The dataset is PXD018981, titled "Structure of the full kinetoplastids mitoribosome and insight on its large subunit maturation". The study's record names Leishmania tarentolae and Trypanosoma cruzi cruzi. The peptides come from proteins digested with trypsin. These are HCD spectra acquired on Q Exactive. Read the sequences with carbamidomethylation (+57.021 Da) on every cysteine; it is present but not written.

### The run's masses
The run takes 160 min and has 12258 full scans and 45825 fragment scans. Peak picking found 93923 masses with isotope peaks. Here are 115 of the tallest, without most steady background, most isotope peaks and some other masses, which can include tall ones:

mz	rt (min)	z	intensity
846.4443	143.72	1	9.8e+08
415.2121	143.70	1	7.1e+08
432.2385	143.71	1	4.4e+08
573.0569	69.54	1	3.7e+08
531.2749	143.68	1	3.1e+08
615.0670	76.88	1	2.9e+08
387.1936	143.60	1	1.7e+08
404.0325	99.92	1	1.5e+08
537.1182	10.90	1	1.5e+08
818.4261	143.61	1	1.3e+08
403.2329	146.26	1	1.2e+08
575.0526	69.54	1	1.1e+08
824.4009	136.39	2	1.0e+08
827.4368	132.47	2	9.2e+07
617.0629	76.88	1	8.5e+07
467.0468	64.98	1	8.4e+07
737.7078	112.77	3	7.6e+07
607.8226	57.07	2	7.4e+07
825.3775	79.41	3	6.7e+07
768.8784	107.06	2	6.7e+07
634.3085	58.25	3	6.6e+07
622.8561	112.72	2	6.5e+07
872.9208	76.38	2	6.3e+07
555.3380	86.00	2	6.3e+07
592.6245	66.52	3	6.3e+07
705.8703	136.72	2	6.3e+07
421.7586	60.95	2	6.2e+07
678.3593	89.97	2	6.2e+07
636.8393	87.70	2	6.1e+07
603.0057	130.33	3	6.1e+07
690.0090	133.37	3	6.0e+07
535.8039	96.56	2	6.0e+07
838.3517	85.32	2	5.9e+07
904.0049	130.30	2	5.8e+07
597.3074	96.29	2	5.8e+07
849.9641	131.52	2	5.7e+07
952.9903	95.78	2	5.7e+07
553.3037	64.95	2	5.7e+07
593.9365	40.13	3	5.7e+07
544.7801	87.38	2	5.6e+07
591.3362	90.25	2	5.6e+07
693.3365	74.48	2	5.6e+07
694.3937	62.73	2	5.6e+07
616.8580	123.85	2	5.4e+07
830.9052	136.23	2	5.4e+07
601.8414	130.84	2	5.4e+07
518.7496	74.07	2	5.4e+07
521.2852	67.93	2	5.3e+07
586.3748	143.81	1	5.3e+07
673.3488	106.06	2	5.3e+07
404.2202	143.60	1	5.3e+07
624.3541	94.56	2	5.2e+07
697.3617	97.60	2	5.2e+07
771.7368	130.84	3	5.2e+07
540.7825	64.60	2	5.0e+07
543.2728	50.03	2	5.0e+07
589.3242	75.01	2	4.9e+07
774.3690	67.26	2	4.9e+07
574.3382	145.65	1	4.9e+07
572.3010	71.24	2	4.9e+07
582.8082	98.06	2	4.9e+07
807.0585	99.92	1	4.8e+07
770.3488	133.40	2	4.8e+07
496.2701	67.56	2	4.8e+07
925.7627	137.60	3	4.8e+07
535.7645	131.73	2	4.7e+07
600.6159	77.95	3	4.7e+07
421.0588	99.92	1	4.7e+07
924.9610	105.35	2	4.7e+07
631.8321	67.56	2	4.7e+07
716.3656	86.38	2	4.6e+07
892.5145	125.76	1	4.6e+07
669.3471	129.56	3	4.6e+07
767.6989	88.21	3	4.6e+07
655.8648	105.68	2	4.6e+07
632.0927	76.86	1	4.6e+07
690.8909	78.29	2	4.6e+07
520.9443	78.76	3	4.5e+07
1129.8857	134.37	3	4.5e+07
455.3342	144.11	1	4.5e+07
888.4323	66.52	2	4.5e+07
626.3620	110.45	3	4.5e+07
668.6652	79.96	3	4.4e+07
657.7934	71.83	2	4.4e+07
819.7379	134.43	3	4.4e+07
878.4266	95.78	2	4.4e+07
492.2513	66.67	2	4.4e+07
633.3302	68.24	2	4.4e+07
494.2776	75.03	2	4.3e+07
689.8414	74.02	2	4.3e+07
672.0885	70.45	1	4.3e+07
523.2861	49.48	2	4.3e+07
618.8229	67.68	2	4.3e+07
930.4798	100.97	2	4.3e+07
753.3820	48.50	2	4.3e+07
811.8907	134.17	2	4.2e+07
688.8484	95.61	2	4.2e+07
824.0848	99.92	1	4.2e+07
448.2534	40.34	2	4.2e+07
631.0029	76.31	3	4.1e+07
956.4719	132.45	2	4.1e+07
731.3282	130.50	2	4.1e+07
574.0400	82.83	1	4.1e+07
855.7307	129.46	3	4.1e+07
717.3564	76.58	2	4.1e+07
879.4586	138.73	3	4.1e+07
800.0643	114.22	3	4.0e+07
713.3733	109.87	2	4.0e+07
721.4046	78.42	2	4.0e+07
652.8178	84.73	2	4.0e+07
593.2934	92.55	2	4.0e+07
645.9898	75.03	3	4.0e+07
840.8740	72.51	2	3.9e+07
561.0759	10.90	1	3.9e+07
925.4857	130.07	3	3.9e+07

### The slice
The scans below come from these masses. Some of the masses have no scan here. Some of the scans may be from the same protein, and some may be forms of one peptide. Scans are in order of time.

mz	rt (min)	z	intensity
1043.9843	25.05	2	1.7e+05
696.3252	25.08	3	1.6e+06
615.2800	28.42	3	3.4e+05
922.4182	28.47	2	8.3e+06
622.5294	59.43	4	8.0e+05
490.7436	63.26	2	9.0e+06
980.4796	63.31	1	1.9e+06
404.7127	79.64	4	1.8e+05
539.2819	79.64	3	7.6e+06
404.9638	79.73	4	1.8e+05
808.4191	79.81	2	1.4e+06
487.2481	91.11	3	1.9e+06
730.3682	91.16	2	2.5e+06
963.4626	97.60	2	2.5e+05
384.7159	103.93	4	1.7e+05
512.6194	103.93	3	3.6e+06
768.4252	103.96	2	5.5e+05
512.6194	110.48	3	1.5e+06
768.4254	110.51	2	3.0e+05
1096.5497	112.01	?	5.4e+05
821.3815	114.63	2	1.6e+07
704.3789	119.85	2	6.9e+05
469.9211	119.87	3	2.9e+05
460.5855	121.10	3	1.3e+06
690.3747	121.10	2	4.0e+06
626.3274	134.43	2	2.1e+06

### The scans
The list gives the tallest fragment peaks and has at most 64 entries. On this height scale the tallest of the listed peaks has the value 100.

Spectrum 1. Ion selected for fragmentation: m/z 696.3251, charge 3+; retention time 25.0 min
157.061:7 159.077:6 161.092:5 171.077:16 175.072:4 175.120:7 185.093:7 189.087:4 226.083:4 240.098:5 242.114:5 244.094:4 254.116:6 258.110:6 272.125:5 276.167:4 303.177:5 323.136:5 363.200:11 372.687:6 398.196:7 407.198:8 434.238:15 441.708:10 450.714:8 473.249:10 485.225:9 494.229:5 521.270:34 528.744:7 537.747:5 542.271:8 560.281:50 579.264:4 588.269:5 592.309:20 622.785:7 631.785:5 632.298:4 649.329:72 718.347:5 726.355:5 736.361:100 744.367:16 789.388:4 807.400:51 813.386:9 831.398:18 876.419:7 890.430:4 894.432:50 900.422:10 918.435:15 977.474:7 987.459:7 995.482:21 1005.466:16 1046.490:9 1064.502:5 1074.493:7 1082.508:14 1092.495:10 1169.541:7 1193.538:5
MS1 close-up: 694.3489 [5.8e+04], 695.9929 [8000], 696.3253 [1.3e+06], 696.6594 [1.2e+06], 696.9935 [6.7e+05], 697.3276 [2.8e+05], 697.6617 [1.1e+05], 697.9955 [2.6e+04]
Candidate peptides:
- SRASASPSSSSSTSASGASASTR - 98%
Interpreted peaks: 175.120 y1, 276.167 y2, 363.200 y3, 434.238 y4, 521.270 y5, 592.309 y6, 649.329 y7, 736.361 y8, 807.400 y9, 894.432 y10, 995.482 y11, 1082.508 y12, 1169.541 y13, 473.249 b5, 560.281 b6, 744.367 b8, 372.687 b8^2, 831.398 b9, 918.435 b10, 1005.466 b11, 1092.495 b12, 1193.538 b13, 632.298 y7-NH3, 718.347 y8-H2O, 789.388 y9-H2O, 876.419 y10-H2O, 977.474 y11-H2O, 1064.502 y12-H2O, 542.271 b6-H2O, 726.355 b8-H2O, 813.386 b9-H2O, 407.198 b9-H2O^2, 900.422 b10-H2O, 450.714 b10-H2O^2, 987.459 b11-H2O, 494.229 b11-H2O^2, 1074.493 b12-H2O, 537.747 b12-H2O^2, 588.269 b13-H2O^2, 631.785 b14-H2O^2, 890.430 a10, 157.061 internal-SS-H2O, 159.077 internal-AS, 161.092 internal-ST-CO, 171.077 internal-ST-H2O, 175.072 internal-SS, 185.093 internal-SP, 189.087 internal-ST, 254.116 internal-SPS-H2O, 272.125 internal-SPS

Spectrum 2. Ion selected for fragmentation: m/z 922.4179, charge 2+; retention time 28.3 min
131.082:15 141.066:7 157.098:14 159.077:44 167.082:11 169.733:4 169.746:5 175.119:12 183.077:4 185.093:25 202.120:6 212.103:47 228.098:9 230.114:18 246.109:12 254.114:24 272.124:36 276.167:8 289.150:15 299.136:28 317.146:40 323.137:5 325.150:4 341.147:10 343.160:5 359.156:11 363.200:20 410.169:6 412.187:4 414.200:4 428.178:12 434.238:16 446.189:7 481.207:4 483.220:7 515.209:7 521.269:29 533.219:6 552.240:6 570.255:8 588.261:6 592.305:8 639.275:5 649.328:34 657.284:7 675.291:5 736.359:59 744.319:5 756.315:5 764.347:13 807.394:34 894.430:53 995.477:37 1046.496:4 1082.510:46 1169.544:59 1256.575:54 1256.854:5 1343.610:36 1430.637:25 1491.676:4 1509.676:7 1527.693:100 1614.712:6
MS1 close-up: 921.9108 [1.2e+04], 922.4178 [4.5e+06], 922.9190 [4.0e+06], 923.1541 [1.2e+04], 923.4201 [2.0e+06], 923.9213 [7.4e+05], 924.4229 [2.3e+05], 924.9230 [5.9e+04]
Against scan 1, this peptide measures about 243.13 Da lighter. Shared peaks include scan 1's y6, y7, y8, y9, y10, y11, y12 and y13. Shifted by that mass: scan 1's b5 to 230.114 (b3 here), b6 to 317.146 (b4 here), b9 to 588.261 (b7 here), b10 to 675.291 (b8 here).
Candidate peptides:
- ASASPSSSSSTSASGASASTR - 99%
Interpreted peaks: 175.119 y1, 276.167 y2, 363.200 y3, 434.238 y4, 521.269 y5, 592.305 y6, 649.328 y7, 736.359 y8, 807.394 y9, 894.430 y10, 995.477 y11, 1082.510 y12, 1169.544 y13, 1256.575 y14, 1343.610 y15, 1430.637 y16, 1527.693 y17, 764.347 y17^2, 1614.712 y18, 159.077 b2, 230.114 b3, 317.146 b4, 414.200 b5, 588.261 b7, 675.291 b8, 1509.676 y17-H2O, 141.066 b2-H2O, 212.103 b3-H2O, 299.136 b4-H2O, 483.220 b6-H2O, 570.255 b7-H2O, 657.284 b8-H2O, 744.319 b9-H2O, 131.082 a2, 202.120 a3, 289.150 a4, 157.098 internal-SP-CO, 167.082 internal-SP-H2O, 185.093 internal-SP, 228.098 internal-SAS-H2O, 246.109 internal-SAS, 254.114 internal-SPS-H2O, 272.124 internal-SPS, 343.160 internal-SASP, 359.156 internal-SPSS, 446.189 internal-PSSSS, 533.219 internal-PSSSSS

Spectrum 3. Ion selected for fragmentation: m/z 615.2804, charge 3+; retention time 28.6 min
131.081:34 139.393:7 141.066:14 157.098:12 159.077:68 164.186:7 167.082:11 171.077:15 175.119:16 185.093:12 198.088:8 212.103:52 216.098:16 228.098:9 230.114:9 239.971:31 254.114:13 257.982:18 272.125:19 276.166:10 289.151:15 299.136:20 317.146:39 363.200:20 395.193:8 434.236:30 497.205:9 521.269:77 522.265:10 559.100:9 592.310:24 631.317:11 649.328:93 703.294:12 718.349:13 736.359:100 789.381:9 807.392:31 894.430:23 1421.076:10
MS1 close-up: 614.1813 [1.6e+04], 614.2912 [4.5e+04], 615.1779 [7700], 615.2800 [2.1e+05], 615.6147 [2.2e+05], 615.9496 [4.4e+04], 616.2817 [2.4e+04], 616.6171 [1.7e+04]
The same neutral mass as scan 2, at another charge and at about the same time. Shared peaks include that scan's y3, y4, y5, y6, y7, y8, y9 and y10.
Candidate peptides:
- ASASPSSSSSTSASGASASTR - 99%
Interpreted peaks: 175.119 y1, 276.166 y2, 363.200 y3, 434.236 y4, 521.269 y5, 592.310 y6, 649.328 y7, 736.359 y8, 807.392 y9, 894.430 y10, 159.077 b2, 230.114 b3, 317.146 b4, 631.317 y7-H2O, 718.349 y8-H2O, 789.381 y9-H2O, 395.193 y9-H2O^2, 141.066 b2-H2O, 212.103 b3-H2O, 299.136 b4-H2O, 131.081 a2, 289.151 a4, 157.098 internal-SP-CO, 167.082 internal-SP-H2O, 185.093 internal-SP, 198.088 internal-ASG-H2O, 216.098 internal-ASG, 254.114 internal-SPS-H2O, 272.125 internal-SPS

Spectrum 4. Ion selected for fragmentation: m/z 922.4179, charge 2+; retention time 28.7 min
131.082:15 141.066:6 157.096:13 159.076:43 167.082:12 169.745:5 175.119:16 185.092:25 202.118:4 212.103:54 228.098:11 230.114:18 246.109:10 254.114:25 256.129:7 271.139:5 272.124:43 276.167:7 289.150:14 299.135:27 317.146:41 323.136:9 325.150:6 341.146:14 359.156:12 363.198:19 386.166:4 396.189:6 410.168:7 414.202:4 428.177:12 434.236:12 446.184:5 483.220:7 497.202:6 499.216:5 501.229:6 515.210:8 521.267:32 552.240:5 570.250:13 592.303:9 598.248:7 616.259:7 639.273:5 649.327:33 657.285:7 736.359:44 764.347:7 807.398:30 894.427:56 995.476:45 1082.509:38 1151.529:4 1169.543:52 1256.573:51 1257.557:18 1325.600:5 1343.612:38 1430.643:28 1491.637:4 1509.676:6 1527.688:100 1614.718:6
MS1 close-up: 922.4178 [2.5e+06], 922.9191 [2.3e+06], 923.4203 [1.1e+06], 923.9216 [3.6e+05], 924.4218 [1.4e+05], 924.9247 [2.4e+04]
Same precursor as scan 2 and at about the same time. Shared peaks include scan 2's y12, y13, y14, y15, y16, y17, y17^2 and y18.
Candidate peptides:
- ASASPSSSSSTSASGASASTR - 99%
Interpreted peaks: 175.119 y1, 276.167 y2, 363.198 y3, 434.236 y4, 521.267 y5, 592.303 y6, 649.327 y7, 736.359 y8, 807.398 y9, 894.427 y10, 995.476 y11, 1082.509 y12, 1169.543 y13, 1256.573 y14, 1343.612 y15, 1430.643 y16, 1527.688 y17, 764.347 y17^2, 1614.718 y18, 159.076 b2, 230.114 b3, 317.146 b4, 414.202 b5, 501.229 b6, 1151.529 y13-H2O, 1325.600 y15-H2O, 1509.676 y17-H2O, 141.066 b2-H2O, 212.103 b3-H2O, 299.135 b4-H2O, 396.189 b5-H2O, 483.220 b6-H2O, 570.250 b7-H2O, 657.285 b8-H2O, 131.082 a2, 202.118 a3, 289.150 a4, 157.096 internal-SP-CO, 167.082 internal-SP-H2O, 185.092 internal-SP, 228.098 internal-SAS-H2O, 246.109 internal-SAS, 254.114 internal-SPS-H2O, 256.129 internal-ASP, 272.124 internal-SPS, 359.156 internal-SPSS

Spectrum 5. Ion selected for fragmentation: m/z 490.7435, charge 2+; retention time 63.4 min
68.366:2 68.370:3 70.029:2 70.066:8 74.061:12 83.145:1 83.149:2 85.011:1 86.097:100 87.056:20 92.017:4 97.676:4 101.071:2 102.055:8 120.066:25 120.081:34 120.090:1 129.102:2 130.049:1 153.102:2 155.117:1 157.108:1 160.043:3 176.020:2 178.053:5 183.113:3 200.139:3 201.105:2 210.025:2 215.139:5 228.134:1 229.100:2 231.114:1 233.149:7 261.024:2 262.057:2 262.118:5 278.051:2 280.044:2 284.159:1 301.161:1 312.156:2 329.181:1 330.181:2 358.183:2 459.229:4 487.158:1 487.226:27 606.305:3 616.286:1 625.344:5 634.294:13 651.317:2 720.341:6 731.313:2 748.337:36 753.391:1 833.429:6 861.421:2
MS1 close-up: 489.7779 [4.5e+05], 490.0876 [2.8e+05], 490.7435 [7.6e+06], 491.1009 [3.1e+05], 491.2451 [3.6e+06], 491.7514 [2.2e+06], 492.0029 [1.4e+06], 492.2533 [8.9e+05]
Candidate peptides:
- RGSGEFNLT - 99%
Interpreted peaks: 120.066 y1, 233.149 y2, 301.161 b3, 358.183 b4, 487.226 b5, 634.294 b6, 748.337 b7, 861.421 b8, 102.055 y1-H2O, 215.139 y2-H2O, 329.181 y3-H2O, 616.286 b6-H2O, 731.313 b7-NH3, 459.229 a5, 720.341 a7, 833.429 a8, 200.139 internal-NL-CO, 228.134 internal-NL, 262.118 internal-FN, 74.061 T immonium, 86.097 L/I immonium, 87.056 N immonium, 120.081 F immonium

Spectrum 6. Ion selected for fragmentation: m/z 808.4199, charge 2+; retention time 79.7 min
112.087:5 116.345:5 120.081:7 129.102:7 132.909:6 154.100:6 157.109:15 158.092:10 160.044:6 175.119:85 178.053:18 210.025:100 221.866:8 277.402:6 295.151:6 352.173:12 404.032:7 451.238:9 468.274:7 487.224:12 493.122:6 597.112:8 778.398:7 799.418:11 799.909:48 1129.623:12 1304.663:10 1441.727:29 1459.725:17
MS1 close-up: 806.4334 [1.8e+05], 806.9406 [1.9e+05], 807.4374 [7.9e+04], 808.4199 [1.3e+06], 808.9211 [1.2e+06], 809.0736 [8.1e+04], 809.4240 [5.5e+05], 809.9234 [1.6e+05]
Candidate peptides:
- RGSGEFNLTSVVGHR - 90%
Interpreted peaks: 175.119 y1, 468.274 y4, 1129.623 y10, 1459.725 y14, 487.224 b5, 1304.663 b13, 1441.727 b14, 157.109 y1-H2O, 158.092 y1-NH3, 295.151 y2-NH3, 352.173 y3-NH3, 451.238 y4-NH3, 799.418 prec-H2O^2, 799.909 prec-NH3^2, 112.087 R-NH3 immonium, 120.081 F immonium

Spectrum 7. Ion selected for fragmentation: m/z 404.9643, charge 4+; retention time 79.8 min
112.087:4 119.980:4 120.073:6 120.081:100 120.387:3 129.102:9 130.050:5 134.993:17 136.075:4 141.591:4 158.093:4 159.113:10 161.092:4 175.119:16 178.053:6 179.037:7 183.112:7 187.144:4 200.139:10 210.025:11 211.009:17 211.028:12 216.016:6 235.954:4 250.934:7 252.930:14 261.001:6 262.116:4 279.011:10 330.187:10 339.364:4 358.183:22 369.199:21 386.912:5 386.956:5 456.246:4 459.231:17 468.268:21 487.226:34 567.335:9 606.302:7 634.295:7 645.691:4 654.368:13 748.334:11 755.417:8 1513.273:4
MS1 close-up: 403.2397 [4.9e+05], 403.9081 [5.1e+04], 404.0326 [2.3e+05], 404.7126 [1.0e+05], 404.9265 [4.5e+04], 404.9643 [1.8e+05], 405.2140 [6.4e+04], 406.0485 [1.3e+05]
Candidate peptides:
- RGSGEFNLTSVVGHR isolated at M+1 - 99%
Interpreted peaks: 175.119 y1, 369.199 y3, 468.268 y4, 567.335 y5, 654.368 y6, 755.417 y7, 358.183 b4, 487.226 b5, 634.295 b6, 748.334 b7, 158.093 y1-NH3, 330.187 a4, 459.231 a5, 606.302 a6, 112.087 R-NH3 immonium, 120.081 F immonium

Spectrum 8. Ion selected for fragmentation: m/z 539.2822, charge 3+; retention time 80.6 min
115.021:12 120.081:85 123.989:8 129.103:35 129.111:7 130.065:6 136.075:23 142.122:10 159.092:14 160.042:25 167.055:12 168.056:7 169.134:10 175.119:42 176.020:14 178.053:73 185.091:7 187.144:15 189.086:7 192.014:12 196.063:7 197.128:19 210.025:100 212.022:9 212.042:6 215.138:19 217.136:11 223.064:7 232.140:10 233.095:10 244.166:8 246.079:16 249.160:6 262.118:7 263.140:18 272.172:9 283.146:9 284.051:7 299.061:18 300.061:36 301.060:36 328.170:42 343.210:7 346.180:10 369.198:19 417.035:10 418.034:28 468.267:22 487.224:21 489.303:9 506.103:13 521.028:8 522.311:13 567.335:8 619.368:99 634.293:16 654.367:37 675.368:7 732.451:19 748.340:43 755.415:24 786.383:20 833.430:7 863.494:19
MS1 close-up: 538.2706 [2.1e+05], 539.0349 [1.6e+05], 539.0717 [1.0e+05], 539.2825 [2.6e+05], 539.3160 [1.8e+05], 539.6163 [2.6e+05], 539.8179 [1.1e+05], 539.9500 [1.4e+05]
Same neutral mass as scan 6, in a different charge state. The peaks in common include that scan's b5, y1 and y4.
Candidate peptides:
- RGSGEFNLTSVVGHR - 99%
Interpreted peaks: 175.119 y1, 369.198 y3, 468.267 y4, 567.335 y5, 654.367 y6, 755.415 y7, 487.224 b5, 634.293 b6, 748.340 b7, 120.081 F immonium

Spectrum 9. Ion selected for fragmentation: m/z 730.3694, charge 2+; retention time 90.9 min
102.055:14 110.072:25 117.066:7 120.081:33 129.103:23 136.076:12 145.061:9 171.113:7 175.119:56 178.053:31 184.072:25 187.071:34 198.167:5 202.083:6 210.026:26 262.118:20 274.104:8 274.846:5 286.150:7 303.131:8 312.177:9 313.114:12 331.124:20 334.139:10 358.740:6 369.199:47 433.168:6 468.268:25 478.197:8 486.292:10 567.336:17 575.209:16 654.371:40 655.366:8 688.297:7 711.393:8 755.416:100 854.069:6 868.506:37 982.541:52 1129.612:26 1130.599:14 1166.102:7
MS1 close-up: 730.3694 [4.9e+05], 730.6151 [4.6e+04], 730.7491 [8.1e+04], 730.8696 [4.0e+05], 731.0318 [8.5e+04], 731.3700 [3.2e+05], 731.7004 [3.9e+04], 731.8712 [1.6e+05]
Compared with scan 8, this peptide measures about 156.10 Da lighter. The peaks in common include scan 8's y1, y3, y4, y5, y6 and y7. Moved by the same mass: that scan's b5 to 331.124 (b4 here), b6 to 478.197 (b5 here).
Candidate peptides:
- GSGEFNLTSVVGHR - 99%
Interpreted peaks: 175.119 y1, 312.177 y2, 369.199 y3, 468.268 y4, 567.336 y5, 654.371 y6, 755.416 y7, 868.506 y8, 982.541 y9, 1129.612 y10, 145.061 b2, 202.083 b3, 331.124 b4, 478.197 b5, 184.072 b3-H2O, 313.114 b4-H2O, 575.209 b6-NH3, 688.297 b7-NH3, 117.066 a2, 303.131 a4, 187.071 internal-GE, 262.118 internal-FN, 274.104 internal-SGE, 334.139 internal-GEF, 102.055 E immonium, 110.072 H immonium, 120.081 F immonium

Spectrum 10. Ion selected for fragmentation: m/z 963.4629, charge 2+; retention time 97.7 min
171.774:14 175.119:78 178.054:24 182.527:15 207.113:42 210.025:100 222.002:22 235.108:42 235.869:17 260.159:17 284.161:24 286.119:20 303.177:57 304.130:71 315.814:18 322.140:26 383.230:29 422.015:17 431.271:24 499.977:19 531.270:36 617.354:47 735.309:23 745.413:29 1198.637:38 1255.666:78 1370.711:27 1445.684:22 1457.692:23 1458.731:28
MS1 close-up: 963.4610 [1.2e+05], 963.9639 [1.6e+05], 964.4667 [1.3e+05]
Candidate peptides:
- FSSFSDGPNELQWKQR - 99%
Interpreted peaks: 175.119 y1, 303.177 y2, 431.271 y3, 617.354 y4, 745.413 y5, 1198.637 y9, 1255.666 y10, 235.108 b2, 322.140 b3, 304.130 b3-H2O, 207.113 a2

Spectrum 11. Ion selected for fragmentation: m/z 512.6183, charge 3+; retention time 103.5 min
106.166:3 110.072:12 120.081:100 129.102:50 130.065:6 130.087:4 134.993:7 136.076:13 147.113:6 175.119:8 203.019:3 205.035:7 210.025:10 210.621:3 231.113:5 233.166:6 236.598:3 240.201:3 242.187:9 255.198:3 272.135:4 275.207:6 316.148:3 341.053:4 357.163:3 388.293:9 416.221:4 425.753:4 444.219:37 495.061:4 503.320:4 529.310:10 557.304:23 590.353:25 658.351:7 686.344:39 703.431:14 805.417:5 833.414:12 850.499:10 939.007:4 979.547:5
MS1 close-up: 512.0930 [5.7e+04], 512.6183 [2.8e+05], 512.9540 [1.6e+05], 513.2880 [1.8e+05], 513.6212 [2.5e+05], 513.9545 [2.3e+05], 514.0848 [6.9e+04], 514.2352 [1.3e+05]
Candidate peptides:
- RDTAIEFLSDLKK - 99%
Interpreted peaks: 147.113 y1, 275.207 y2, 388.293 y3, 503.320 y4, 590.353 y5, 703.431 y6, 850.499 y7, 425.753 y7^2, 979.547 y8, 272.135 b2, 444.219 b4, 557.304 b5, 686.344 b6, 833.414 b7, 129.102 y1-H2O, 130.087 y1-NH3, 529.310 a5, 658.351 a6, 805.417 a7, 242.187 internal-LK, 316.148 internal-LSD, 120.081 F immonium

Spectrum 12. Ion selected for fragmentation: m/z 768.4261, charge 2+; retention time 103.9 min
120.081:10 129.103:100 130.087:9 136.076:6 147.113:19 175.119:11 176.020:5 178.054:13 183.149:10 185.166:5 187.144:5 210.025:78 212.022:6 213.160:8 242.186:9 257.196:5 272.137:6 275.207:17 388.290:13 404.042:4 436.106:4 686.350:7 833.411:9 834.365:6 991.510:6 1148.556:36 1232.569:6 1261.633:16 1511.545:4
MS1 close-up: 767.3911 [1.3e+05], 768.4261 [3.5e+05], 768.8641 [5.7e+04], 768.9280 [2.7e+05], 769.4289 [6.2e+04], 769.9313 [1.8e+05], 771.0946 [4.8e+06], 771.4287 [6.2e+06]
The same neutral mass as scan 11, at another charge and at about the same time. The peaks in common include scan 11's b2, b6, b7, y1, y2 and y3.
Candidate peptides:
- RDTAIEFLSDLKK - 99%
Interpreted peaks: 147.113 y1, 275.207 y2, 388.290 y3, 272.137 b2, 686.350 b6, 833.411 b7, 1148.556 b10, 1261.633 b11, 129.103 y1-H2O, 130.087 y1-NH3, 257.196 y2-H2O, 120.081 F immonium

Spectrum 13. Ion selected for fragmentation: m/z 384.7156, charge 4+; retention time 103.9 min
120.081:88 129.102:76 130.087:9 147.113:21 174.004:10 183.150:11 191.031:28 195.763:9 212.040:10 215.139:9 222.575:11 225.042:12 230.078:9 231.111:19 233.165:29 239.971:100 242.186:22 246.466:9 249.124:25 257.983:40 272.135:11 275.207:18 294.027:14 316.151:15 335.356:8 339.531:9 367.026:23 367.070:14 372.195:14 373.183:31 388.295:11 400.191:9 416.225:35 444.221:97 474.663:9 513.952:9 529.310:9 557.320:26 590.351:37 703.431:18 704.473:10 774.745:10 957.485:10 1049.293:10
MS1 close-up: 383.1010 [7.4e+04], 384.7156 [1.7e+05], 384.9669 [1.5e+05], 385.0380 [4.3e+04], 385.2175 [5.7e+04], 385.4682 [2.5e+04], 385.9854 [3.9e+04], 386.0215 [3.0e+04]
The same neutral mass as scan 11, in a different charge state and at about the same time. The peaks in common include scan 11's b2, b4, y1, y2, y3, y5 and y6.
Candidate peptides:
- RDTAIEFLSDLKK - 99%
Interpreted peaks: 147.113 y1, 275.207 y2, 388.295 y3, 590.351 y5, 703.431 y6, 272.135 b2, 373.183 b3, 444.221 b4, 129.102 y1-H2O, 130.087 y1-NH3, 416.225 a4, 316.151 internal-LSD, 120.081 F immonium

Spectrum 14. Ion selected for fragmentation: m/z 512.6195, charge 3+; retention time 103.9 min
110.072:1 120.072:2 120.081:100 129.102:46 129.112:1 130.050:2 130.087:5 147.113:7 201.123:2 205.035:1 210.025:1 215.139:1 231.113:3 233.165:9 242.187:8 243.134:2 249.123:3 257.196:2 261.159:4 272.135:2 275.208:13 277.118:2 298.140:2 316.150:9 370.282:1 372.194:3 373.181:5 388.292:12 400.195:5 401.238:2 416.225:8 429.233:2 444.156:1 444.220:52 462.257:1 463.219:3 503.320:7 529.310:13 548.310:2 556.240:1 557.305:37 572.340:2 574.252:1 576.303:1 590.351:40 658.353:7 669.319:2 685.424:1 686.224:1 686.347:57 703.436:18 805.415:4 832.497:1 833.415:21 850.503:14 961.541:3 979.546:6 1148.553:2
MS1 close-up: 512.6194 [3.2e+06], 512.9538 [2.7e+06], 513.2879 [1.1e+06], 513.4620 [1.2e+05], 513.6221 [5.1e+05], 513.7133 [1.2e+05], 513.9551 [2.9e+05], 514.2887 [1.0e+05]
Same neutral mass as scan 12, in a different charge state and at about the same time. Shared peaks include that scan's b2, b6, b7, b10, y1, y2 and y3.
Candidate peptides:
- RDTAIEFLSDLKK - 99%
Interpreted peaks: 147.113 y1, 275.208 y2, 388.292 y3, 503.320 y4, 590.351 y5, 703.436 y6, 850.503 y7, 979.546 y8, 272.135 b2, 373.181 b3, 444.220 b4, 557.305 b5, 686.347 b6, 833.415 b7, 1148.553 b10, 129.102 y1-H2O, 130.087 y1-NH3, 257.196 y2-H2O, 370.282 y3-H2O, 572.340 y5-H2O, 685.424 y6-H2O, 832.497 y7-H2O, 961.541 y8-H2O, 669.319 b6-NH3, 129.112 a1, 416.225 a4, 529.310 a5, 658.353 a6, 805.415 a7, 201.123 internal-LS, 215.139 internal-IE-CO, 233.165 internal-FL-CO, 242.187 internal-LK, 243.134 internal-IE, 249.123 internal-EF-CO, 261.159 internal-FL, 277.118 internal-EF, 298.140 internal-LSD-H2O, 316.150 internal-LSD, 429.233 internal-LSDL, 463.219 internal-FLSD, 120.081 F immonium

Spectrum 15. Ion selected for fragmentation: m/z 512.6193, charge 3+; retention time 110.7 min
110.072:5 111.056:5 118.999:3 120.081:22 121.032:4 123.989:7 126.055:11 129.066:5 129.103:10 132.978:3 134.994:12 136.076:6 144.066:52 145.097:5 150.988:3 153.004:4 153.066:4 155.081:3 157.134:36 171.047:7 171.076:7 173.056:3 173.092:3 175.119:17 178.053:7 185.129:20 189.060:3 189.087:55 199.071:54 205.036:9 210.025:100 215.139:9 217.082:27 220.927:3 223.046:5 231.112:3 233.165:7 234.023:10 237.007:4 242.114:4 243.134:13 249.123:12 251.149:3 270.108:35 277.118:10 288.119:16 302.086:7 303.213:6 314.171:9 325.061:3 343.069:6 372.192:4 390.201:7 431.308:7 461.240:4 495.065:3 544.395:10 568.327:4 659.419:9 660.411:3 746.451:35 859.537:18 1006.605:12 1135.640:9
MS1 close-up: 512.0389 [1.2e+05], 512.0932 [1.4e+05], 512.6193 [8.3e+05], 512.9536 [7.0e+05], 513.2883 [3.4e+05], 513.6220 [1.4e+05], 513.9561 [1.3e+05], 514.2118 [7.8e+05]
Candidate peptides:
- DTAIEFLSDLKKR - 99%
Interpreted peaks: 175.119 y1, 303.213 y2, 431.308 y3, 544.395 y4, 659.419 y5, 746.451 y6, 859.537 y7, 1006.605 y8, 1135.640 y9, 568.327 y9^2, 217.082 b2, 288.119 b3, 199.071 b2-H2O, 270.108 b3-H2O, 189.087 a2, 145.097 internal-TA-CO, 155.081 internal-TA-H2O, 157.134 internal-AI-CO, 173.092 internal-TA, 185.129 internal-AI, 215.139 internal-IE-CO, 243.134 internal-IE, 249.123 internal-EF-CO, 277.118 internal-EF, 314.171 internal-AIE, 372.192 internal-IEF-H2O, 390.201 internal-IEF, 461.240 internal-AIEF, 120.081 F immonium

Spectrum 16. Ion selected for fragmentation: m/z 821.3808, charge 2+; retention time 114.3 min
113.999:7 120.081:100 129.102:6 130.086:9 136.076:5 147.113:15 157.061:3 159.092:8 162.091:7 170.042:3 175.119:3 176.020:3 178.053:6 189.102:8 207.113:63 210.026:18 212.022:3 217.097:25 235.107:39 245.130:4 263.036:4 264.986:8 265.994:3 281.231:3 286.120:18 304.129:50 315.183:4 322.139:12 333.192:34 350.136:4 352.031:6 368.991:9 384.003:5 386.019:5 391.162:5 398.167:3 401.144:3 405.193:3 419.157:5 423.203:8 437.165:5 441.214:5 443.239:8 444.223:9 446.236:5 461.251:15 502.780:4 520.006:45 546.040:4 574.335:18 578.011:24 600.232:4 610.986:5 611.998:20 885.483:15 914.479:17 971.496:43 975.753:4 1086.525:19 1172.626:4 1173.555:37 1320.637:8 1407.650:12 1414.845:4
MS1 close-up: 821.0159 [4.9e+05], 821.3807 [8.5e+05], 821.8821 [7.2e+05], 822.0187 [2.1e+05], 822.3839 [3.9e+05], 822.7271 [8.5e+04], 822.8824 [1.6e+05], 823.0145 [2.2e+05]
Compared with scan 10, this peptide measures about 284.16 Da lighter. The peaks in common include that scan's b2 and b3. Moved by the same mass: scan 10's y4 to 333.192 (y2 here), y5 to 461.251 (y3 here), y9 to 914.479 (y7 here), y10 to 971.496 (y8 here).
Candidate peptides:
- FSSFSDGPNELQWK - 99%
Interpreted peaks: 147.113 y1, 333.192 y2, 461.251 y3, 574.335 y4, 914.479 y7, 971.496 y8, 1086.525 y9, 1173.555 y10, 1407.650 y12, 235.107 b2, 322.139 b3, 129.102 y1-H2O, 130.086 y1-NH3, 315.183 y2-H2O, 443.239 y3-H2O, 444.223 y3-NH3, 217.097 b2-H2O, 304.129 b3-H2O, 207.113 a2, 350.136 internal-FSD, 398.167 internal-GPNE, 437.165 internal-SFSD, 120.081 F immonium, 159.092 W immonium

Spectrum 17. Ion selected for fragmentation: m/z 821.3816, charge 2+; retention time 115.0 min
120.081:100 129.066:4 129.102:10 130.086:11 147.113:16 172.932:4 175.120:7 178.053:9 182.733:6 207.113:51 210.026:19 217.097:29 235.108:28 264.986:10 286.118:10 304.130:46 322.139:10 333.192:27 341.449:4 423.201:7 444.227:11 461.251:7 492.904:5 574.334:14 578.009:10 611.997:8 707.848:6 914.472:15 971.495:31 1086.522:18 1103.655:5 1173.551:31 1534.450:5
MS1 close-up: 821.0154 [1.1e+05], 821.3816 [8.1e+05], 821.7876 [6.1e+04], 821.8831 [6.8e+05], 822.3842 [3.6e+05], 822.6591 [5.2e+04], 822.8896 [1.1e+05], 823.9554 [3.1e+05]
The same precursor as scan 16. The peaks in common include scan 16's y1, y2, y3, y4, y7, y8, y9 and y10.
Candidate peptides:
- FSSFSDGPNELQWK - 99%
Interpreted peaks: 147.113 y1, 333.192 y2, 461.251 y3, 574.334 y4, 914.472 y7, 971.495 y8, 1086.522 y9, 1173.551 y10, 235.108 b2, 322.139 b3, 129.102 y1-H2O, 130.086 y1-NH3, 444.227 y3-NH3, 217.097 b2-H2O, 304.130 b3-H2O, 207.113 a2, 120.081 F immonium

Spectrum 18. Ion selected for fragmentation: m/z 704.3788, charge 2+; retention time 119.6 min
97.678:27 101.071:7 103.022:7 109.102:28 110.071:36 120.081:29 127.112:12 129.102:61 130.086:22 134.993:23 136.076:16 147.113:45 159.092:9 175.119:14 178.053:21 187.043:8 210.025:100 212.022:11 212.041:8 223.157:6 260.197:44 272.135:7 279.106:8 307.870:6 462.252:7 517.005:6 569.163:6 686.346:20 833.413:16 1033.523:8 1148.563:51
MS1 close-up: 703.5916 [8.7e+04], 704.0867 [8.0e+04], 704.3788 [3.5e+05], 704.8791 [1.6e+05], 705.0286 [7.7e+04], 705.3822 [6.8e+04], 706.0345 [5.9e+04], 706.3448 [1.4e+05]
Against scan 11, the neutral mass is about 128.09 Da lighter. Shared peaks include that scan's b2, b6, b7 and y1. Shifted by that mass: that scan's y3 to 260.197 (y2 here), y5 to 462.252 (y4 here).
Candidate peptides:
- RDTAIEFLSDLK - 99%
Interpreted peaks: 147.113 y1, 260.197 y2, 462.252 y4, 272.135 b2, 686.346 b6, 833.413 b7, 1033.523 b9, 1148.563 b10, 129.102 y1-H2O, 130.086 y1-NH3, 120.081 F immonium

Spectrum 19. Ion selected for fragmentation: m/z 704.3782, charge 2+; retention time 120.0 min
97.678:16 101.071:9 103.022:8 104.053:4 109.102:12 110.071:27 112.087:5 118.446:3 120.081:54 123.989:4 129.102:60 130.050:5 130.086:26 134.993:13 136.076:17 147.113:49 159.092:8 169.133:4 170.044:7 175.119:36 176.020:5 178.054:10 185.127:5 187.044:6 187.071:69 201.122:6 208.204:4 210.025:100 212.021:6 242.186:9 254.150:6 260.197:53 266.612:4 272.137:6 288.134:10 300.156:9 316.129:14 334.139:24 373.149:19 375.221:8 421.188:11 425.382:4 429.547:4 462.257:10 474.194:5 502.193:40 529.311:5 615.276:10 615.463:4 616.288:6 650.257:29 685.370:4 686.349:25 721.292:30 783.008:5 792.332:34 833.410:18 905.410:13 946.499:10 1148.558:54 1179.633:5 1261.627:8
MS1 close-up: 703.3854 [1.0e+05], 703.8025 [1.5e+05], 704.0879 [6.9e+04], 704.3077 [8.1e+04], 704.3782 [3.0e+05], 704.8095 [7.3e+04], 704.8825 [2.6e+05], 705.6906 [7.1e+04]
Same precursor as scan 18 and at about the same time. The peaks in common include scan 18's b2, b6, b7, b10, y1, y2 and y4.
Candidate peptides:
- RDTAIEFLSDLK - 99%
Interpreted peaks: 147.113 y1, 260.197 y2, 375.221 y3, 462.257 y4, 272.137 b2, 686.349 b6, 833.410 b7, 946.499 b8, 1148.558 b10, 1261.627 b11, 129.102 y1-H2O, 130.086 y1-NH3, 242.186 y2-H2O, 112.087 R-NH3 immonium, 120.081 F immonium

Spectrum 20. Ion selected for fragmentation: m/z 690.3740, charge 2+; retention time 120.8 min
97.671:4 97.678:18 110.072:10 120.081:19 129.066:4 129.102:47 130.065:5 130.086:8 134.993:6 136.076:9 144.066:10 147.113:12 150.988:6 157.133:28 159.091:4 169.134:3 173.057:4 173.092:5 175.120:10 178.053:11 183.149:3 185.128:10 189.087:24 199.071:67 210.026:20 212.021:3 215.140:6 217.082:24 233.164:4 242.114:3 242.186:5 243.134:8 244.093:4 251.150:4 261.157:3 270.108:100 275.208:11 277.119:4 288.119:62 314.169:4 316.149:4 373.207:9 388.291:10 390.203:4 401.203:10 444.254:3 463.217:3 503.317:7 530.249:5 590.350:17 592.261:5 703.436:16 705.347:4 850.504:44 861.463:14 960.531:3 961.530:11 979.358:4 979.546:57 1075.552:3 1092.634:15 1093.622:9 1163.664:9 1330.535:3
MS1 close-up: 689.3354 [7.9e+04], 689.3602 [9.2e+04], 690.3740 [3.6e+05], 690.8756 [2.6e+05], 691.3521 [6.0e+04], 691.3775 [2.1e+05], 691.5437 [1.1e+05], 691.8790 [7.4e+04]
Against scan 11, the neutral mass is about 156.10 Da lighter. Recurring here: scan 11's y1, y2, y3, y4, y5, y6, y7 and y8. Shifted by that mass: scan 11's b4 to 288.119 (b3 here), b5 to 401.203 (b4 here), b6 to 530.249 (b5 here).
Candidate peptides:
- DTAIEFLSDLKK - 99%
Interpreted peaks: 147.113 y1, 275.208 y2, 388.291 y3, 503.317 y4, 590.350 y5, 703.436 y6, 850.504 y7, 979.546 y8, 1092.634 y9, 1163.664 y10, 217.082 b2, 288.119 b3, 401.203 b4, 530.249 b5, 129.102 y1-H2O, 130.086 y1-NH3, 961.530 y8-H2O, 199.071 b2-H2O, 270.108 b3-H2O, 189.087 a2, 373.207 a4, 157.133 internal-AI-CO, 173.092 internal-TA, 185.128 internal-AI, 215.140 internal-IE-CO, 233.164 internal-FL-CO, 242.186 internal-LK, 243.134 internal-IE, 261.157 internal-FL, 277.119 internal-EF, 314.169 internal-AIE, 316.149 internal-LSD, 390.203 internal-IEF, 463.217 internal-FLSD, 120.081 F immonium

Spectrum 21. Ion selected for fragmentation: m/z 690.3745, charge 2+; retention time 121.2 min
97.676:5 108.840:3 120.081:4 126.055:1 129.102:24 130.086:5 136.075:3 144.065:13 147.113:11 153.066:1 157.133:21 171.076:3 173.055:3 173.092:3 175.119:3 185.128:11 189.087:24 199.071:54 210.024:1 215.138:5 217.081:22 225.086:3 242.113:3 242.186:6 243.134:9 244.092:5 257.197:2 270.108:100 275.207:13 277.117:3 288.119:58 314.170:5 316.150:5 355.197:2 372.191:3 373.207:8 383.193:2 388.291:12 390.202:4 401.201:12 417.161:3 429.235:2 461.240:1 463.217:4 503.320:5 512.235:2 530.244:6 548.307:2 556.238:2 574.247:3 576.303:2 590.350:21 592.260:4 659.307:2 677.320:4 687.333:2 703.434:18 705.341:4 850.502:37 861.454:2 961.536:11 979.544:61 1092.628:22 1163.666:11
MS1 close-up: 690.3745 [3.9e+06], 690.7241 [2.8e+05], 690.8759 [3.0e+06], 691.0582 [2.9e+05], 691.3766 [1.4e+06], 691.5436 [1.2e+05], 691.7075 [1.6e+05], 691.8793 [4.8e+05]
The same precursor as scan 20 and at about the same time. Recurring here: that scan's y3, y4, y5, y6, y7, y8, y9 and y10.
Candidate peptides:
- DTAIEFLSDLKK - 99%
Interpreted peaks: 147.113 y1, 275.207 y2, 388.291 y3, 503.320 y4, 590.350 y5, 703.434 y6, 850.502 y7, 979.544 y8, 1092.628 y9, 1163.666 y10, 217.081 b2, 288.119 b3, 401.201 b4, 530.244 b5, 677.320 b6, 129.102 y1-H2O, 130.086 y1-NH3, 257.197 y2-H2O, 961.536 y8-H2O, 199.071 b2-H2O, 270.108 b3-H2O, 383.193 b4-H2O, 512.235 b5-H2O, 659.307 b6-H2O, 189.087 a2, 373.207 a4, 157.133 internal-AI-CO, 173.092 internal-TA, 185.128 internal-AI, 215.138 internal-IE-CO, 242.186 internal-LK, 243.134 internal-IE, 277.117 internal-EF, 314.170 internal-AIE, 316.150 internal-LSD, 372.191 internal-IEF-H2O, 390.202 internal-IEF, 429.235 internal-LSDL, 461.240 internal-AIEF, 463.217 internal-FLSD, 120.081 F immonium

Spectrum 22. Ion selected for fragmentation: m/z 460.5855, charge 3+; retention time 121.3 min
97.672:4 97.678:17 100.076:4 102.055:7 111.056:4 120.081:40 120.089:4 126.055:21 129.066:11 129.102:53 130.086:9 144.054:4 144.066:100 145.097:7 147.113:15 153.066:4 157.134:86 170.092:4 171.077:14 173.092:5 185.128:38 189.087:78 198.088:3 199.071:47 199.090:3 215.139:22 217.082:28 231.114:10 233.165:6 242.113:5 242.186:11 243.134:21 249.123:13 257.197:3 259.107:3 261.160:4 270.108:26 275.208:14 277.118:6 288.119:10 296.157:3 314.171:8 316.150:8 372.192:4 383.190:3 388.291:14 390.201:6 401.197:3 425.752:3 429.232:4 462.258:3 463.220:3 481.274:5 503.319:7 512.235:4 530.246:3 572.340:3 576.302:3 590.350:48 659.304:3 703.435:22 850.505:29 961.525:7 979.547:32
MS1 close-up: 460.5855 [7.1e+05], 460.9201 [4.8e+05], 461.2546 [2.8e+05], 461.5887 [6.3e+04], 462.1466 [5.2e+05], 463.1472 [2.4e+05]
Same neutral mass as scan 21, in a different charge state and at about the same time. Shared peaks include scan 21's y1, y2, y3, y4, y5, y6, y7 and y8.
Candidate peptides:
- DTAIEFLSDLKK - 99%
Interpreted peaks: 147.113 y1, 275.208 y2, 388.291 y3, 503.319 y4, 590.350 y5, 703.435 y6, 850.505 y7, 425.752 y7^2, 979.547 y8, 217.082 b2, 288.119 b3, 530.246 b5, 129.102 y1-H2O, 130.086 y1-NH3, 257.197 y2-H2O, 572.340 y5-H2O, 481.274 y8-H2O^2, 199.071 b2-H2O, 270.108 b3-H2O, 383.190 b4-H2O, 512.235 b5-H2O, 659.304 b6-H2O, 189.087 a2, 145.097 internal-TA-CO, 157.134 internal-AI-CO, 173.092 internal-TA, 185.128 internal-AI, 215.139 internal-IE-CO, 233.165 internal-FL-CO, 242.186 internal-LK, 243.134 internal-IE, 249.123 internal-EF-CO, 259.107 internal-EF-H2O, 261.160 internal-FL, 277.118 internal-EF, 314.171 internal-AIE, 316.150 internal-LSD, 372.192 internal-IEF-H2O, 390.201 internal-IEF, 429.232 internal-LSDL, 463.220 internal-FLSD, 102.055 E immonium, 120.081 F immonium

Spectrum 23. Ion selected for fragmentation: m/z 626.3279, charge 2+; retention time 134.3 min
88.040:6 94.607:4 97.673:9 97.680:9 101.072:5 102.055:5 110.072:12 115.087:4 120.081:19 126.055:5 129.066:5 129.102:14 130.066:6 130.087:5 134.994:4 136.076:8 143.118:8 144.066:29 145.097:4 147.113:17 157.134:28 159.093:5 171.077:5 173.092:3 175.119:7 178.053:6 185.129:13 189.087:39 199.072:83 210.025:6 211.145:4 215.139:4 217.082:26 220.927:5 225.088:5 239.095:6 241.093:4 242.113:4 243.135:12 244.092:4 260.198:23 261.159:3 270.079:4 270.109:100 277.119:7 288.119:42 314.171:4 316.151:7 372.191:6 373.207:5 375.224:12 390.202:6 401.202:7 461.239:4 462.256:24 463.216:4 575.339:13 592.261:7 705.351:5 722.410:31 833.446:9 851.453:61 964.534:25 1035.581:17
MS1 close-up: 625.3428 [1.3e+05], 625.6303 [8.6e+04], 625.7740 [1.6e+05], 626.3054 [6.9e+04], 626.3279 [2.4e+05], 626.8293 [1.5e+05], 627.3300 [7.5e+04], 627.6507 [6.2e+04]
Against scan 20, the neutral mass is about 128.09 Da lighter. Recurring here: scan 20's b2, b3, b4 and y1. Shifted by that mass: that scan's y3 to 260.198 (y2 here), y4 to 375.224 (y3 here), y5 to 462.256 (y4 here), y6 to 575.339 (y5 here), y7 to 722.410 (y6 here).
Candidate peptides:
- DTAIEFLSDLK - 99%
Interpreted peaks: 147.113 y1, 260.198 y2, 375.224 y3, 462.256 y4, 575.339 y5, 722.410 y6, 851.453 y7, 964.534 y8, 1035.581 y9, 217.082 b2, 288.119 b3, 401.202 b4, 129.102 y1-H2O, 130.087 y1-NH3, 833.446 y7-H2O, 199.072 b2-H2O, 270.109 b3-H2O, 88.040 a1, 189.087 a2, 373.207 a4, 145.097 internal-TA-CO, 157.134 internal-AI-CO, 173.092 internal-TA, 185.129 internal-AI, 215.139 internal-IE-CO, 243.135 internal-IE, 261.159 internal-FL, 277.119 internal-EF, 314.171 internal-AIE, 316.151 internal-LSD, 372.191 internal-IEF-H2O, 390.202 internal-IEF, 461.239 internal-AIEF, 463.216 internal-FLSD, 102.055 E immonium, 120.081 F immonium

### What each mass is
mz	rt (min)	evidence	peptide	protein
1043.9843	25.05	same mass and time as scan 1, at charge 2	SRASASPSSSSSTSASGASASTR	Uncharacterized protein (A0A640KCQ4)
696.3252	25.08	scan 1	SRASASPSSSSSTSASGASASTR	Uncharacterized protein (A0A640KCQ4)
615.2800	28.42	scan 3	ASASPSSSSSTSASGASASTR	Uncharacterized protein (A0A640KCQ4)
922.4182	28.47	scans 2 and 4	ASASPSSSSSTSASGASASTR	Uncharacterized protein (A0A640KCQ4)
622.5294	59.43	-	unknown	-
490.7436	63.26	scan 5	RGSGEFNLT	Uncharacterized protein (A0A640KCQ4)
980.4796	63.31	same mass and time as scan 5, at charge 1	RGSGEFNLT	Uncharacterized protein (A0A640KCQ4)
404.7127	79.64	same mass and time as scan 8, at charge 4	RGSGEFNLTSVVGHR	Uncharacterized protein (A0A640KCQ4)
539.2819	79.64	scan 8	RGSGEFNLTSVVGHR	Uncharacterized protein (A0A640KCQ4)
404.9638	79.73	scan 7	RGSGEFNLTSVVGHR isolated at M+1	Uncharacterized protein (A0A640KCQ4)
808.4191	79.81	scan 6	RGSGEFNLTSVVGHR	Uncharacterized protein (A0A640KCQ4)
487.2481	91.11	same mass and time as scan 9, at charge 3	GSGEFNLTSVVGHR	Uncharacterized protein (A0A640KCQ4)
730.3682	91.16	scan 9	GSGEFNLTSVVGHR	Uncharacterized protein (A0A640KCQ4)
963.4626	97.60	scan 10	FSSFSDGPNELQWKQR	Uncharacterized protein (A0A640L1S8)
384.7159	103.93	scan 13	RDTAIEFLSDLKK	Uncharacterized protein (A0A640L1S8)
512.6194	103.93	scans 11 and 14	RDTAIEFLSDLKK	Uncharacterized protein (A0A640L1S8)
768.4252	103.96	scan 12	RDTAIEFLSDLKK	Uncharacterized protein (A0A640L1S8)
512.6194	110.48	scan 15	DTAIEFLSDLKKR	Uncharacterized protein (A0A640L1S8)
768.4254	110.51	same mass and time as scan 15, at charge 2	DTAIEFLSDLKKR	Uncharacterized protein (A0A640L1S8)
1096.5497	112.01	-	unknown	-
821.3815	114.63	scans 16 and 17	FSSFSDGPNELQWK	Uncharacterized protein (A0A640L1S8)
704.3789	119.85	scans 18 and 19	RDTAIEFLSDLK	Uncharacterized protein (A0A640L1S8)
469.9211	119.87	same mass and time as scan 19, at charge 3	RDTAIEFLSDLK	Uncharacterized protein (A0A640L1S8)
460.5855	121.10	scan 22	DTAIEFLSDLKK	Uncharacterized protein (A0A640L1S8)
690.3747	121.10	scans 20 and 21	DTAIEFLSDLKK	Uncharacterized protein (A0A640L1S8)
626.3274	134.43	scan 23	DTAIEFLSDLK	Uncharacterized protein (A0A640L1S8)

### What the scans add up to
- Scans 1, 2, 3, 4, 5, 6, 7, 8 and 9: 5 peptides of Uncharacterized protein (LtaPh_1612200, A0A640KCQ4). These scans cover residues 1711-1725 and 1735-1757 of its 1813 residues.
- Scans 10, 11, 12, 13, 14, 15, 16, 17, 18, 19, 20, 21, 22 and 23: 7 peptides of Uncharacterized protein (LtaPh_3665300, A0A640L1S8). These scans cover residues 25-40 and 46-59 of its 190 residues.